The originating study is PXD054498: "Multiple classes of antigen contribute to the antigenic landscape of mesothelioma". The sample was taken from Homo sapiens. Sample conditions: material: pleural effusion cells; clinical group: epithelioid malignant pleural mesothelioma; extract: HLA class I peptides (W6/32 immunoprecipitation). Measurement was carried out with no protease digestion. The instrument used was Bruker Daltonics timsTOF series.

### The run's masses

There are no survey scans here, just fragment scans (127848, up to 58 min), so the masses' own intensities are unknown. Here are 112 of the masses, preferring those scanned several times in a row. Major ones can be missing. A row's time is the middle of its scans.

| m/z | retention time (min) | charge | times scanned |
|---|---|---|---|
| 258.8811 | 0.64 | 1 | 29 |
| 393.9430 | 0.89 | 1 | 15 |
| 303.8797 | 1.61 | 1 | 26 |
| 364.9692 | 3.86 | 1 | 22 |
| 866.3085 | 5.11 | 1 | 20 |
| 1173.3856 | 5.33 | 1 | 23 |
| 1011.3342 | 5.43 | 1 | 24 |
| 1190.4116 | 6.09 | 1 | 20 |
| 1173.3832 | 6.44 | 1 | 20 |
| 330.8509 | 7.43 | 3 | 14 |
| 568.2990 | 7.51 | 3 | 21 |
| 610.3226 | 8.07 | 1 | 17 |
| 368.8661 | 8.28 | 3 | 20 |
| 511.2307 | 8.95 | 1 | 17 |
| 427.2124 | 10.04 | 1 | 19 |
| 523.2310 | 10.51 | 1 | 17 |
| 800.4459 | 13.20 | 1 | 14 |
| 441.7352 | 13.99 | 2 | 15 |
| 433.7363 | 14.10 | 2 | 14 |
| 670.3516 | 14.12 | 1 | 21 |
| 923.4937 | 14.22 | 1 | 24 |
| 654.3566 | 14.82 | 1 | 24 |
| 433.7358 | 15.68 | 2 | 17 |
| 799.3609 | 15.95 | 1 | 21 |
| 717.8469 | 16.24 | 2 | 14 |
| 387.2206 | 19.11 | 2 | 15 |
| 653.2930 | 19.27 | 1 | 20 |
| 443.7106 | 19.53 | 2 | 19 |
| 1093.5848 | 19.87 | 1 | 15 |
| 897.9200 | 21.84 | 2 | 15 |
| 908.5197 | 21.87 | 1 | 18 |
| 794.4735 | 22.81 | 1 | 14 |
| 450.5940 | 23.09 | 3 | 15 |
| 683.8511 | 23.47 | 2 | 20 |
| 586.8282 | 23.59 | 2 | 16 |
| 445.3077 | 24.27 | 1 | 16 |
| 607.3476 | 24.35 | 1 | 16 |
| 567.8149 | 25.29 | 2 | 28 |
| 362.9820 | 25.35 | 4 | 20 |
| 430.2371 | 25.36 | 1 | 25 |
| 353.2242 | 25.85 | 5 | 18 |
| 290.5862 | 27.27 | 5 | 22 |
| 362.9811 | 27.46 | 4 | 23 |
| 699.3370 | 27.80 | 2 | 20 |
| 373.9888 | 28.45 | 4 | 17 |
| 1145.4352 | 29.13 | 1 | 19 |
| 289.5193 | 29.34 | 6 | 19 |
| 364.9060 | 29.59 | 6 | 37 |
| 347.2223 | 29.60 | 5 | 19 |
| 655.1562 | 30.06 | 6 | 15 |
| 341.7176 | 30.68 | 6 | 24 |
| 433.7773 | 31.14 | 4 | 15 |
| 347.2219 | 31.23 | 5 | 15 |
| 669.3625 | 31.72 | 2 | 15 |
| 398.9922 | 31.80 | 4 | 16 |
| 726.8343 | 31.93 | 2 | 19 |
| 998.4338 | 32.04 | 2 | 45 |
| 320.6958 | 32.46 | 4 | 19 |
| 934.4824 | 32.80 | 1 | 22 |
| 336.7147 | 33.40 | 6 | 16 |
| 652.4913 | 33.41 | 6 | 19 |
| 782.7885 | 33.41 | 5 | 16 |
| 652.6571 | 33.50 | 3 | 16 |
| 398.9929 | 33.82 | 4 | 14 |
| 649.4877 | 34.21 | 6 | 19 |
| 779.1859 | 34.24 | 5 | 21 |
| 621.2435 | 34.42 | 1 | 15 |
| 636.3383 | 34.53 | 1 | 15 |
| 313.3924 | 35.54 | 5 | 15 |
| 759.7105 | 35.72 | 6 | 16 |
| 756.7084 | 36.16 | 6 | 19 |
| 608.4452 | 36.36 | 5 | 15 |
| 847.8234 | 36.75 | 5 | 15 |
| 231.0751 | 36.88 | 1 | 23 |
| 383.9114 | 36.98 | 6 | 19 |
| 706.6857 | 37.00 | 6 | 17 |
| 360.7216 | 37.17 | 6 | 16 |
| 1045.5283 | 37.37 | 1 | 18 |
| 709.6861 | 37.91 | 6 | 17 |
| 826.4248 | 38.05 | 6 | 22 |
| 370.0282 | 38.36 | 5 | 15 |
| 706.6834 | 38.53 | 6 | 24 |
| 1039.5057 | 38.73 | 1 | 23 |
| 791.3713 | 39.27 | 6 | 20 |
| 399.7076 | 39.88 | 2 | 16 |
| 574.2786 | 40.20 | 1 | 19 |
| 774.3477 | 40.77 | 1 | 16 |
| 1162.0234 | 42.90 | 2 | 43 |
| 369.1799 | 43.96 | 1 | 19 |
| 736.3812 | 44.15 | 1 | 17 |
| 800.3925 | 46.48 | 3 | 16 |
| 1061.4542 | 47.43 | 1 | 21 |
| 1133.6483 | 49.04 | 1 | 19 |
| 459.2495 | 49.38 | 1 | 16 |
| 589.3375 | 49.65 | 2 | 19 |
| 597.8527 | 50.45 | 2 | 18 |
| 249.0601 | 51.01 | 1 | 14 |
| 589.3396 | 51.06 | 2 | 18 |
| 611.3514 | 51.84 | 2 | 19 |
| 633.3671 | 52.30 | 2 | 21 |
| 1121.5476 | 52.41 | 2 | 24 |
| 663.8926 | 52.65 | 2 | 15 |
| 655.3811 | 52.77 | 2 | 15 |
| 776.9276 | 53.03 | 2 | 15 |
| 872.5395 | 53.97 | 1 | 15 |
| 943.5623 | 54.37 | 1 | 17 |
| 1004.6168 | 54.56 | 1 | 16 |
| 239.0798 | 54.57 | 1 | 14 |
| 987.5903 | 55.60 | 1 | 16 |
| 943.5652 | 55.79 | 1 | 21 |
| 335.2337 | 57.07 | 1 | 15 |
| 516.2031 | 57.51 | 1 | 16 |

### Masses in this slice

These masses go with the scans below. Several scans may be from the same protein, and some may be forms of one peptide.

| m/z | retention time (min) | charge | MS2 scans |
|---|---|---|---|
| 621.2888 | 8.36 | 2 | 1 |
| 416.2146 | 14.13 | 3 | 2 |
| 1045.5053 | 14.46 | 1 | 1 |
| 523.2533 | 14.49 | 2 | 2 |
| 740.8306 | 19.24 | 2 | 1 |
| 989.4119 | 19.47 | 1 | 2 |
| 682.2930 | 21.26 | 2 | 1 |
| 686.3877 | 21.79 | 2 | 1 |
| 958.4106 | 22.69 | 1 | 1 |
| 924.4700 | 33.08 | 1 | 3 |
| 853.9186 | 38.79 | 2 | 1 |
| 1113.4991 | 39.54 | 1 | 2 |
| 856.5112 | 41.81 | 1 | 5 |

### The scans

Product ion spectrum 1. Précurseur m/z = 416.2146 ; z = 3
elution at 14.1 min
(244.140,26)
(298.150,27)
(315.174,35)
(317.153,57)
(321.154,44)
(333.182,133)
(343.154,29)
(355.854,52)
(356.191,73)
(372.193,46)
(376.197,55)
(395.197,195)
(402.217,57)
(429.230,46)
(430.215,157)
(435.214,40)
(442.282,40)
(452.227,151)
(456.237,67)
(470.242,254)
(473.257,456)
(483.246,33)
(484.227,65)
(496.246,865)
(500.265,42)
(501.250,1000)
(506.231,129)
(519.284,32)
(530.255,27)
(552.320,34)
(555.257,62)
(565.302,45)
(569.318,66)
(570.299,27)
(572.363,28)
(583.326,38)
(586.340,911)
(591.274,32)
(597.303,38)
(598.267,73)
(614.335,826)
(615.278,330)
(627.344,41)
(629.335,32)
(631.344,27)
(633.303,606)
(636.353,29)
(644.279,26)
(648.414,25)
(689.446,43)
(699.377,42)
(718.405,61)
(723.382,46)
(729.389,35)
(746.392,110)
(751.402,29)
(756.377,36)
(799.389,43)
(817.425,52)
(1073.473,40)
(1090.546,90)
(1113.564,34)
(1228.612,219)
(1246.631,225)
Peak assignments: y3 +GRY at 395.20, y4 +T at 496.25, y5 +H at 633.30, y5²⁺ at 317.15, y6 +I at 746.39, y7 +A at 817.43, y9 +SW at 1090.55, b2 +RS at 244.14, b3 +W at 430.22, b4 +A at 501.25, b5 +I at 614.34, b6 +H at 751.40, b6²⁺ at 376.20, y2-NH3 at 321.15, y5-H2O at 615.28, y7-H2O at 799.39, y9-NH3 at 1073.47, b4-H2O at 483.25, b4-NH3 at 484.23, b5-NH3 at 597.30, a3 at 402.22, a4 at 473.26, a5 at 586.34, parent at 1246.63, TGR internal at 315.17, HTGR internal at 452.23
Best hit: RSWAIHTGRY [firm, 99%]
From: Interferon regulatory factor 1 (IRF1, P10914)

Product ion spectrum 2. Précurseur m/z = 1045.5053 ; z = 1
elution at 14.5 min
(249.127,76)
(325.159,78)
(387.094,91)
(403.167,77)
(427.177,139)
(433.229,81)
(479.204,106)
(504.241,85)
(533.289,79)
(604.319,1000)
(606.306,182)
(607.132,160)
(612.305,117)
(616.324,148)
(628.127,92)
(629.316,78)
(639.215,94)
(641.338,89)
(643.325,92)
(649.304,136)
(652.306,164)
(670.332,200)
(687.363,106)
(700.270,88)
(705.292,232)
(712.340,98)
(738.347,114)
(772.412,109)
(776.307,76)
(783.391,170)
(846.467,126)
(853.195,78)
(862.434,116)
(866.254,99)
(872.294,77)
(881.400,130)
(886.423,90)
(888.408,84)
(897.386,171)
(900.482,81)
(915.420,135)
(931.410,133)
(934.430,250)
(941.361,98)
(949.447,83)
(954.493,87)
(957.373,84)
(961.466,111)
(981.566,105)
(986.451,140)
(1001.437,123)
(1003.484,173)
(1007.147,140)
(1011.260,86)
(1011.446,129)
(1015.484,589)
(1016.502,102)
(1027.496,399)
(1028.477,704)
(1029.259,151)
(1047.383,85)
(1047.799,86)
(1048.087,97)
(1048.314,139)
Peak assignments: y4 at 533.29, y5 +A at 604.32, b7 at 783.39, b6-NH3 at 652.31, b8-NH3 at 897.39, parent-H2O at 1027.50, parent-NH3 at 1028.48
Best hit: SPQEARNML [good, 90%]
From: Cleavage stimulation factor subunit 2 (CSTF2, P33240)

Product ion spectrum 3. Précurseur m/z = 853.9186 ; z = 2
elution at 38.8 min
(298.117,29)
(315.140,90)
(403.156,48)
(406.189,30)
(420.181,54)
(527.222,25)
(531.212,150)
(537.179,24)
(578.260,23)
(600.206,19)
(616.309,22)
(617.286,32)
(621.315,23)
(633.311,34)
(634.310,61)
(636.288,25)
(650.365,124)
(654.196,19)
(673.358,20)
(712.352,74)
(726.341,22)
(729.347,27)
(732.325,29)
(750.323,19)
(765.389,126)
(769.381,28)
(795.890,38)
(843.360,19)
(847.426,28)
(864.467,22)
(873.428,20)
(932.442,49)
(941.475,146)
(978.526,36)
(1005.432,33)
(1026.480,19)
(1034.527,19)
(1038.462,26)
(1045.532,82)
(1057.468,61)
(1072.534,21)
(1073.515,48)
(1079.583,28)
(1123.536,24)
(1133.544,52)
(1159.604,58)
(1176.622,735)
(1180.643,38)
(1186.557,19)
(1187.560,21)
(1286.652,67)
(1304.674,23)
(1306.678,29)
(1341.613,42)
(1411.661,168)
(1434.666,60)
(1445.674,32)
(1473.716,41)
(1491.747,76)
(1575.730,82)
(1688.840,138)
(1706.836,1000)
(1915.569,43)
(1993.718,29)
Peak assignments: y6 at 650.37, y7 +D at 765.39, y8 +V at 864.47, y9 +N at 978.53, y10 +T at 1079.58, y11 +P at 1176.62, y12 +Q at 1304.67, b3 +SEW at 403.16, b4 +Q at 531.21, b6 +PT at 729.35, b7 +N at 843.36, b9 +VD at 1057.47, b14 at 1575.73, y8-NH3 at 847.43, y11-NH3 at 1159.60, y12-H2O at 1286.65, y13-NH3 at 1473.72, b13-NH3 at 1445.67, parent at 1706.84
Best hit: SEWQPTNVDGKGYLL [firm, 99%]
From: Interferon regulatory factor 1 (IRF1, P10914)

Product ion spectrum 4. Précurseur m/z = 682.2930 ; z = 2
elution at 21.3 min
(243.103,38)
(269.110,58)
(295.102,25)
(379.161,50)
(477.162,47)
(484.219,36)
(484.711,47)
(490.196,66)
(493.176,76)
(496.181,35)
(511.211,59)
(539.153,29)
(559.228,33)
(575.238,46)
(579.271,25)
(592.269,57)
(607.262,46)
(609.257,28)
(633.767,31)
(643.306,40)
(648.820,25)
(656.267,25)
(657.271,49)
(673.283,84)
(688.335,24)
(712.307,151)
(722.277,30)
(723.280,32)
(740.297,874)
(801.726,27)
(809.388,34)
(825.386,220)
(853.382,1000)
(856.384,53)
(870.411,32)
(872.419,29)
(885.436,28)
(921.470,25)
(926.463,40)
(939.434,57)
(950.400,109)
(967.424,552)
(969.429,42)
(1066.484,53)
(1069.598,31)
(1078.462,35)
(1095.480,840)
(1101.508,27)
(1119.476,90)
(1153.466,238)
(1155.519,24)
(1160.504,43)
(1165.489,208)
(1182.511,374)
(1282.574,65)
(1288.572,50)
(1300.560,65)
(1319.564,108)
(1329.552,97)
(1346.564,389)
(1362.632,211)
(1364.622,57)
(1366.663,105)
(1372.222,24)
Peak assignments: y2 +SY at 269.11, y4 +NQ at 511.21, b6 at 740.30, b7 +L at 853.38, b8 +N at 967.42, b8²⁺ at 484.22, b9 +Q at 1095.48, b10 +S at 1182.51, y3-H2O at 379.16, y5-NH3 at 607.26, y7-H2O at 856.38, b5-H2O at 559.23, b8-NH3 at 950.40, b9-NH3 at 1078.46, b10-NH3 at 1165.49, a6 at 712.31, a7 at 825.39, a8 at 939.43, parent-H2O²⁺ at 673.28, NQ internal at 243.10
Best hit: RSMDSYLNQSY [good, 95%]
From: DBIRD complex subunit ZNF326 (ZNF326, Q5BKZ1)

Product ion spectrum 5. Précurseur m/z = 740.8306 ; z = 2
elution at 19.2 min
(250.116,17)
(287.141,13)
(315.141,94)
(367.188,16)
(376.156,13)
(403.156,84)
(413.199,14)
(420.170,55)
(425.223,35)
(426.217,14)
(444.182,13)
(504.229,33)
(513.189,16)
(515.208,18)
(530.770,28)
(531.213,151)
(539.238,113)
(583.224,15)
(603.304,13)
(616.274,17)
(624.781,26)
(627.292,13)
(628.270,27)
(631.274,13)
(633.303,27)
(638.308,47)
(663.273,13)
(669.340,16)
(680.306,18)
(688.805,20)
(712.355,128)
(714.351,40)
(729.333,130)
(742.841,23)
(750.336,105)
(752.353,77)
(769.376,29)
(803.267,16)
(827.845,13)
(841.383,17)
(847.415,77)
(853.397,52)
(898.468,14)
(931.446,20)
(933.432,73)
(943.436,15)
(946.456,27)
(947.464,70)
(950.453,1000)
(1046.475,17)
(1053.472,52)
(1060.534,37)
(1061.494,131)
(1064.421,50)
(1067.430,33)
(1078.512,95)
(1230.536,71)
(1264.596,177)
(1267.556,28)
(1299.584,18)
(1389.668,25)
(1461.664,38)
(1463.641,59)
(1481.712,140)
Compared with scan 3, this peptide measures about 226.18 Da lighter. Recurring here: scan 3's b3, b4 and b6. Moved by the same mass: that scan's y9 to 752.35 (y7 here), y10 to 853.40 (y8 here), y11 to 950.45 (y9 here), y12 to 1078.51 (y10 here).
Peak assignments: y3 +KGY at 367.19, y5 +DG at 539.24, y6 +V at 638.31, y7 +N at 752.35, y8 +T at 853.40, y9 +P at 950.45, y10 +Q at 1078.51, y11 +W at 1264.60, b3 +SEW at 403.16, b4 +Q at 531.21, b5 +P at 628.27, b6 +T at 729.33, b12 at 1299.58, y9-NH3 at 933.43, y10-NH3 at 1061.49, y12-NH3²⁺ at 688.81, WQ internal at 315.14, EWQ internal at 444.18
Best hit: SEWQPTNVDGKGY [firm, 99%]
From: Interferon regulatory factor 1 (IRF1, P10914)

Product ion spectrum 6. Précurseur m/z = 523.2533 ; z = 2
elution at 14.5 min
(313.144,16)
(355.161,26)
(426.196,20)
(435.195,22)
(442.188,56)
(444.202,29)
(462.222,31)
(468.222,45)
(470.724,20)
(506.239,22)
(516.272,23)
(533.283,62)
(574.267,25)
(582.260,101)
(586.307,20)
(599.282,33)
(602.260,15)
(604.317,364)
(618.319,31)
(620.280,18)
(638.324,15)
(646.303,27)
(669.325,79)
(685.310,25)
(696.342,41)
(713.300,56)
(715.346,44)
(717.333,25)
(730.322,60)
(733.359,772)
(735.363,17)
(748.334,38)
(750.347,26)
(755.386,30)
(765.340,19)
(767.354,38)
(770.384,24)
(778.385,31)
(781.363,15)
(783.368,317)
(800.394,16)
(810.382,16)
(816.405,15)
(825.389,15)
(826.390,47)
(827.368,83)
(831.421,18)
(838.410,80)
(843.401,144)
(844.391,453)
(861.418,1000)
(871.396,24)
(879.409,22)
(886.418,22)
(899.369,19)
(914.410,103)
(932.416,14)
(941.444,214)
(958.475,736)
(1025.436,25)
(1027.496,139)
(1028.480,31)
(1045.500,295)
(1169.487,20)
Peak assignments: y4 at 533.28, y5 +A at 604.32, y6 +E at 733.36, y7 +Q at 861.42, y8 +P at 958.48, b3 +SPQ at 313.14, b4 +E at 442.19, b6 +AR at 669.33, b7 +N at 783.37, b8 +M at 914.41, y6-H2O at 715.35, y7-H2O at 843.40, y7-NH3 at 844.39, y8-NH3 at 941.44, a8 at 886.42, parent at 1045.50, PQE internal at 355.16, PQEA internal at 426.20, PQEARN internal at 696.34
Best hit: SPQEARNML [firm, 99%]
From: Cleavage stimulation factor subunit 2 (CSTF2, P33240)

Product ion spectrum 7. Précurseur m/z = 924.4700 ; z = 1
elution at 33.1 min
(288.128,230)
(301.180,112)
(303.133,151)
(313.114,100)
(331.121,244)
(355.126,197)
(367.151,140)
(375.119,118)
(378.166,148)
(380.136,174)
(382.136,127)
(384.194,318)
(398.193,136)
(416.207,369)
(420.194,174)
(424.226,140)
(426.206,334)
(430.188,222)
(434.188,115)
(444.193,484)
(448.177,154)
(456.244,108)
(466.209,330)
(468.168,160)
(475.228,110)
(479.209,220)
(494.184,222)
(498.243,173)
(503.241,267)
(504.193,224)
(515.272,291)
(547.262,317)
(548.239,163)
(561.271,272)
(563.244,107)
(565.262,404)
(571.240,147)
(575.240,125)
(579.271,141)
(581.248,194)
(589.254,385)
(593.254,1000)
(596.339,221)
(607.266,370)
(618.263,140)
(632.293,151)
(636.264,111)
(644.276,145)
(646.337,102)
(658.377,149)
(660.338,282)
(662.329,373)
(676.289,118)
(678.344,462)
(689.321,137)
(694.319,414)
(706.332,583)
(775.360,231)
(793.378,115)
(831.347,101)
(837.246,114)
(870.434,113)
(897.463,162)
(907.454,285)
Peak assignments: y7 at 662.33, b3 +VYD at 378.17, b4 +T at 479.21, b6 +GG at 593.25, b7 +L at 706.33, b8 +S at 793.38, b6-H2O at 575.24, b8-H2O at 775.36, a6 at 565.26, a7 at 678.34, parent-NH3 at 907.45, DTGG internal at 331.12
Best hit: VYDTGGLSI [good, 95%]
From: Probable aminopeptidase NPEPL1 (NPEPL1, Q8NDH3)

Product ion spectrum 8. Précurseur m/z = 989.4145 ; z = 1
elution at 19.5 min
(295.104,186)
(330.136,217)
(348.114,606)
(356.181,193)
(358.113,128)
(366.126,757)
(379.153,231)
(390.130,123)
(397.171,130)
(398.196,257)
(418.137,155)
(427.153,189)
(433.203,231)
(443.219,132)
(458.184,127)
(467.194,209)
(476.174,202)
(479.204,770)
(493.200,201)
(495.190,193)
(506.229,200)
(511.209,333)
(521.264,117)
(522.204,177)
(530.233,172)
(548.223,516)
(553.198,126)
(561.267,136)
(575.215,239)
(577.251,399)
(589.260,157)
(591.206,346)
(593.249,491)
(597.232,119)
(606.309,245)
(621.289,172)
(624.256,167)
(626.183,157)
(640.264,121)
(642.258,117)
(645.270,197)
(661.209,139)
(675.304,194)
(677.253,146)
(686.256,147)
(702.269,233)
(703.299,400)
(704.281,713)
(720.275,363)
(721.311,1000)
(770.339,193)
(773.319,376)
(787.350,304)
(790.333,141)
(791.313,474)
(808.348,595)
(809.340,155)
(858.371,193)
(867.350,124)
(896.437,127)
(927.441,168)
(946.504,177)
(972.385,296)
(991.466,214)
Against scan 4, this peptide measures about 374.16 Da lighter. Recurring here: that scan's y4. Shifted by that mass: scan 4's b6 to 366.13 (b3 here), b8 to 593.25 (b5 here), b9 to 721.31 (b6 here), b10 to 808.35 (b7 here).
Peak assignments: y3 +QSY at 397.17, y4 +N at 511.21, y6 +YL at 787.35, b3 +DSY at 366.13, b4 +L at 479.20, b5 +N at 593.25, b6 +Q at 721.31, b7 +S at 808.35, y3-H2O at 379.15, y4-H2O at 493.20, y6-NH3 at 770.34, b6-H2O at 703.30, b6-NH3 at 704.28, b7-H2O at 790.33, b7-NH3 at 791.31, parent-NH3 at 972.39, NQS internal at 330.14, LNQS internal at 443.22, b7 iso1 at 809.34
Best hit: DSYLNQSY [firm, 99%]
From: DBIRD complex subunit ZNF326 (ZNF326, Q5BKZ1)

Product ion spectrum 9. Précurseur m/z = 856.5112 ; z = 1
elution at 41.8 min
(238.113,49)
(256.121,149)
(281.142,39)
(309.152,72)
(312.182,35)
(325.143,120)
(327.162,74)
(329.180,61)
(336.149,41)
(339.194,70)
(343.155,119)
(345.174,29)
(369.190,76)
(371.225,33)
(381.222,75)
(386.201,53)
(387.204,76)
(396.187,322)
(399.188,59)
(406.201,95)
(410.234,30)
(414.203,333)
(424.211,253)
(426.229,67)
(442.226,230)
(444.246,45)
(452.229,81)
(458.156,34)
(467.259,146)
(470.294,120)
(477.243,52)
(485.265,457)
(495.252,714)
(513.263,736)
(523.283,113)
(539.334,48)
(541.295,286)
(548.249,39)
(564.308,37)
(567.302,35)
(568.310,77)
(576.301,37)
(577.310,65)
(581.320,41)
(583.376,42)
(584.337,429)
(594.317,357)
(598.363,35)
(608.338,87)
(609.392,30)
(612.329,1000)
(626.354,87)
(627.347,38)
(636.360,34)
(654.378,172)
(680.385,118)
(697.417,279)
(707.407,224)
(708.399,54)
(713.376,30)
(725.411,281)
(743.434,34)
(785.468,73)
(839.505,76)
Peak assignments: y8 at 785.47, b4 at 327.16, b6 +SV at 513.26, b7 +V at 612.33, b8 +L at 725.41, y6-H2O at 583.38, b4-H2O at 309.15, b5-H2O at 396.19, b6-H2O at 495.25, b7-H2O at 594.32, b8-H2O at 707.41, a6 at 485.27, a7 at 584.34, a8 at 697.42, PSAS internal at 343.16, SASV internal at 345.17, PSASV internal at 442.23, PSASVV internal at 541.30, b8-H2O iso1 at 708.40
Best hit: APSASVVLL [good, 95%]
From: UBX domain-containing protein 4 (UBXN4, Q92575)

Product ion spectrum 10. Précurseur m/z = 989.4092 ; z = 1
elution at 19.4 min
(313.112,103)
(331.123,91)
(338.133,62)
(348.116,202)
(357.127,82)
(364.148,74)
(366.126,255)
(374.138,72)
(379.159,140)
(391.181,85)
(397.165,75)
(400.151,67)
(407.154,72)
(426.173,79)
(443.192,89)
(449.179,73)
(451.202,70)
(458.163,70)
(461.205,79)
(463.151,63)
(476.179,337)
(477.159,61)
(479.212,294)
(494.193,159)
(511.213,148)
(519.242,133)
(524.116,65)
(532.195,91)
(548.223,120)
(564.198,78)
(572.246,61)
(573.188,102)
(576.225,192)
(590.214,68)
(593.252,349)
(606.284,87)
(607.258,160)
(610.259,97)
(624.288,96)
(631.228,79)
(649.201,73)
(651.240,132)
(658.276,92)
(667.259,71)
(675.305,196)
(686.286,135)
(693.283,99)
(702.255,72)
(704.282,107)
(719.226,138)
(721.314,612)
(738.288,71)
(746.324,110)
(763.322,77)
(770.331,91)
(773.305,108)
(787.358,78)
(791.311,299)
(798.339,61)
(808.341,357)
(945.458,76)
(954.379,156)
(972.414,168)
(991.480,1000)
The same precursor as scan 8 and at about the same time. Recurring here: that scan's b3, b4, b5, b6, b7, y3, y4 and y6.
Peak assignments: y3 +QSY at 397.17, y4 +N at 511.21, y5 +L at 624.29, y6 +Y at 787.36, b3 +DSY at 366.13, b4 +L at 479.21, b5 +N at 593.25, b6 +Q at 721.31, b7 +S at 808.34, y3-H2O at 379.16, y4-NH3 at 494.19, y5-H2O at 606.28, y5-NH3 at 607.26, y6-NH3 at 770.33, b4-H2O at 461.21, b5-NH3 at 576.23, b6-NH3 at 704.28, b7-NH3 at 791.31, a3 at 338.13
Best hit: DSYLNQSY [firm, 99%]
From: DBIRD complex subunit ZNF326 (ZNF326, Q5BKZ1)

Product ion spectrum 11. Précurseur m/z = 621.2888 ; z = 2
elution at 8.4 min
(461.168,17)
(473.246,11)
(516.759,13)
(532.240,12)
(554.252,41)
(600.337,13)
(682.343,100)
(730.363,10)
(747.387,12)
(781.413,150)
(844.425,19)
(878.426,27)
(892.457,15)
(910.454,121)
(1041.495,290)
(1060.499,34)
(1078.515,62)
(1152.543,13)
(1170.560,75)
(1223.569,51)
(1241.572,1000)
Peak assignments: y4 at 554.25, y5 +K at 682.34, y6 +V at 781.41, y7 +E at 910.45, y8 +M at 1041.50, b4 at 461.17, b7 +VKR at 844.43, b9 +ES at 1060.50, parent at 1241.57
Best hit: AEMEVKRESY [firm, 99%]
From: UBX domain-containing protein 4 (UBXN4, Q92575)

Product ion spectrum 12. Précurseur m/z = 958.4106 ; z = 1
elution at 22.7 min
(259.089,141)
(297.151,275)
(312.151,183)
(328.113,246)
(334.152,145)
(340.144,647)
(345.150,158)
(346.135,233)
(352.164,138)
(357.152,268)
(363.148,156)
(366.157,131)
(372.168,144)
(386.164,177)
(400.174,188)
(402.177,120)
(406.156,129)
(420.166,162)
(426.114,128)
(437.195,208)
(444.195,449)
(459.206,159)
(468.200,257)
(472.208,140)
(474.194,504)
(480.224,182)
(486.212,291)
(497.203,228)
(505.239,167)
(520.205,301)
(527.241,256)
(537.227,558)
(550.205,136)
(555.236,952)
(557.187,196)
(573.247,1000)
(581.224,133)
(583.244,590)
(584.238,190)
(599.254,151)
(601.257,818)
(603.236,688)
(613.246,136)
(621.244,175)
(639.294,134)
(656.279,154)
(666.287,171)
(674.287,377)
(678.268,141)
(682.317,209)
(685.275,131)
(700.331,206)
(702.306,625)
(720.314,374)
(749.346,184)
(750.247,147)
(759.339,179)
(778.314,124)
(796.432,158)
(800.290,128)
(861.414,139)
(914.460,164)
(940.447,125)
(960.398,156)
Peak assignments: y3 +FGY at 386.16, y5 +QS at 601.26, y6 +V at 700.33, b2 +EE at 259.09, b4 +VQ at 486.21, b5 +S at 573.25, b6 +F at 720.31, y5-H2O at 583.24, y5-NH3 at 584.24, y6-H2O at 682.32, b4-H2O at 468.20, b5-H2O at 555.24, b6-H2O at 702.31, b7-H2O at 759.34
Best hit: EEVQSFGY [firm, 99%]
From: Collectin-12 (COLEC12, Q5KU26)

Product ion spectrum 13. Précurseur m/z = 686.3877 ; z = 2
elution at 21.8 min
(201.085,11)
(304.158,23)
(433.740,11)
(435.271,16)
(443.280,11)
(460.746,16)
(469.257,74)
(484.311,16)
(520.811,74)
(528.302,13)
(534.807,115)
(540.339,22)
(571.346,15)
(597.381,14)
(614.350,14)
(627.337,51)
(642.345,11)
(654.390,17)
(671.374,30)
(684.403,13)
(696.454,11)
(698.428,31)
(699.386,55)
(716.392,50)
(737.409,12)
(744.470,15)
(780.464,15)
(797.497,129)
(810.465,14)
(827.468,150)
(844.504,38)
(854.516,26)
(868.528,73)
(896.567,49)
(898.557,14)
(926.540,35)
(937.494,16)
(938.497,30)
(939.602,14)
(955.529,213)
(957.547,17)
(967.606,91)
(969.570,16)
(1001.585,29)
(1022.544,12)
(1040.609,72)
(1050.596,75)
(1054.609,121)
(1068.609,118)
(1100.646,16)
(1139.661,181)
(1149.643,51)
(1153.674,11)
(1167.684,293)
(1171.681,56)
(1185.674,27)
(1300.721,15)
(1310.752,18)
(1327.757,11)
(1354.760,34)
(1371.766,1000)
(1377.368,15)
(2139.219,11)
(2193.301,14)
Peak assignments: y2 +VW at 304.16, y8 at 1001.59, y9 +V at 1100.65, y10 +A at 1171.68, y11 +E at 1300.72, b2 +AE at 201.09, b7 at 699.39, b8 +K at 827.47, b9 +Q at 955.53, b10 +I at 1068.61, b10²⁺ at 534.81, b11 +V at 1167.68, y10-H2O at 1153.67, y11-NH3²⁺ at 642.35, b9-H2O at 937.49, b9-NH3 at 938.50, b9-H2O²⁺ at 469.26, b10-H2O at 1050.60, b11-H2O at 1149.64, a7 at 671.37, a10 at 1040.61, parent at 1371.77
Best hit: AEAVTRAKQIVW [firm, 99%]
From: Phosphoglycerate kinase 1 (PGK1, P00558)

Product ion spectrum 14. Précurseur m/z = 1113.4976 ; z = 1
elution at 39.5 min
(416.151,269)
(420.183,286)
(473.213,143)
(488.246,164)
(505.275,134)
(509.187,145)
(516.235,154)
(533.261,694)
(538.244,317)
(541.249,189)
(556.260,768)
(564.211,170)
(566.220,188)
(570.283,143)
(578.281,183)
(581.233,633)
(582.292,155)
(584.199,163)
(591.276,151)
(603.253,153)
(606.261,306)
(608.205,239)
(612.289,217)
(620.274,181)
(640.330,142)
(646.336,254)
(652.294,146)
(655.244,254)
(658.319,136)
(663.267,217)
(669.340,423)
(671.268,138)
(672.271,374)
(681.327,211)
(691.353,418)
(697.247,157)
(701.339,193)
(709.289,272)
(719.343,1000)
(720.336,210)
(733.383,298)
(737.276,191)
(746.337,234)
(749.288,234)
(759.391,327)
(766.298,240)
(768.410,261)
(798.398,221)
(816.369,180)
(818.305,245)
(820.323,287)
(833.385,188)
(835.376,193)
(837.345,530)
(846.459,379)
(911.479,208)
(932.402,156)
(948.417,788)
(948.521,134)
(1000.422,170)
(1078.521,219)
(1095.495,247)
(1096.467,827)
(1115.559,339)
Peak assignments: y4 at 581.23, y5 +Q at 709.29, y6 +G at 766.30, y7 +A at 837.35, y8 +Y at 1000.42, b5 at 533.26, b6 +W at 719.34, b7 +N at 833.39, b8 +D at 948.42, y4-NH3 at 564.21, y6-NH3 at 749.29, y7-NH3 at 820.32, b5-NH3 at 516.24, b6-H2O at 701.34, b7-NH3 at 816.37, a5 at 505.28, a6 at 691.35, parent-H2O at 1095.50, parent-NH3 at 1096.47, WND internal at 416.15, YAGQ internal at 420.18, b6 iso1 at 720.34
Best hit: IYAGQWNDF [firm, 99%]
From: Collectin-12 (COLEC12, Q5KU26)

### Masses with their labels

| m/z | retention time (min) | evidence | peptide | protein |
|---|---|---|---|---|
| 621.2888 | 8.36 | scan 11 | AEMEVKRESY | UBXN4 |
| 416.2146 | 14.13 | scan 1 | RSWAIHTGRY | IRF1 |
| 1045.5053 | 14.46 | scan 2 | SPQEARNML | CSTF2 |
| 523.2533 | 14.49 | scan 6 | SPQEARNML | CSTF2 |
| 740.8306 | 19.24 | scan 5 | SEWQPTNVDGKGY | IRF1 |
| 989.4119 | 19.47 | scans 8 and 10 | DSYLNQSY | ZNF326 |
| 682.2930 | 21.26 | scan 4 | RSMDSYLNQSY | ZNF326 |
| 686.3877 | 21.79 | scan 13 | AEAVTRAKQIVW | PGK1 |
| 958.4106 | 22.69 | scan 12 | EEVQSFGY | COLEC12 |
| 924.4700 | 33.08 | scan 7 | VYDTGGLSI | NPEPL1 |
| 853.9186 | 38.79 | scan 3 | SEWQPTNVDGKGYLL | IRF1 |
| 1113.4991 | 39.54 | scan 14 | IYAGQWNDF | COLEC12 |
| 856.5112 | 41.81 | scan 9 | APSASVVLL | UBXN4 |

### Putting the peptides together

- Scans 1, 3 and 5: 3 peptides of Interferon regulatory factor 1 (IRF1, P10914). These scans cover residues 56-65 and 244-258 of its 325 residues.
- Scans 4, 8 and 10: 2 peptides of DBIRD complex subunit ZNF326 (ZNF326, Q5BKZ1). These scans cover residues 47-57 of its 582 residues.
- Scans 9 and 11: 2 peptides of UBX domain-containing protein 4 (UBXN4, Q92575). These scans cover residues 303-312 and 386-394 of its 508 residues.
- Scans 12 and 14: 2 peptides of Collectin-12 (COLEC12, Q5KU26). These scans cover residues 9-16 and 712-720 of its 742 residues.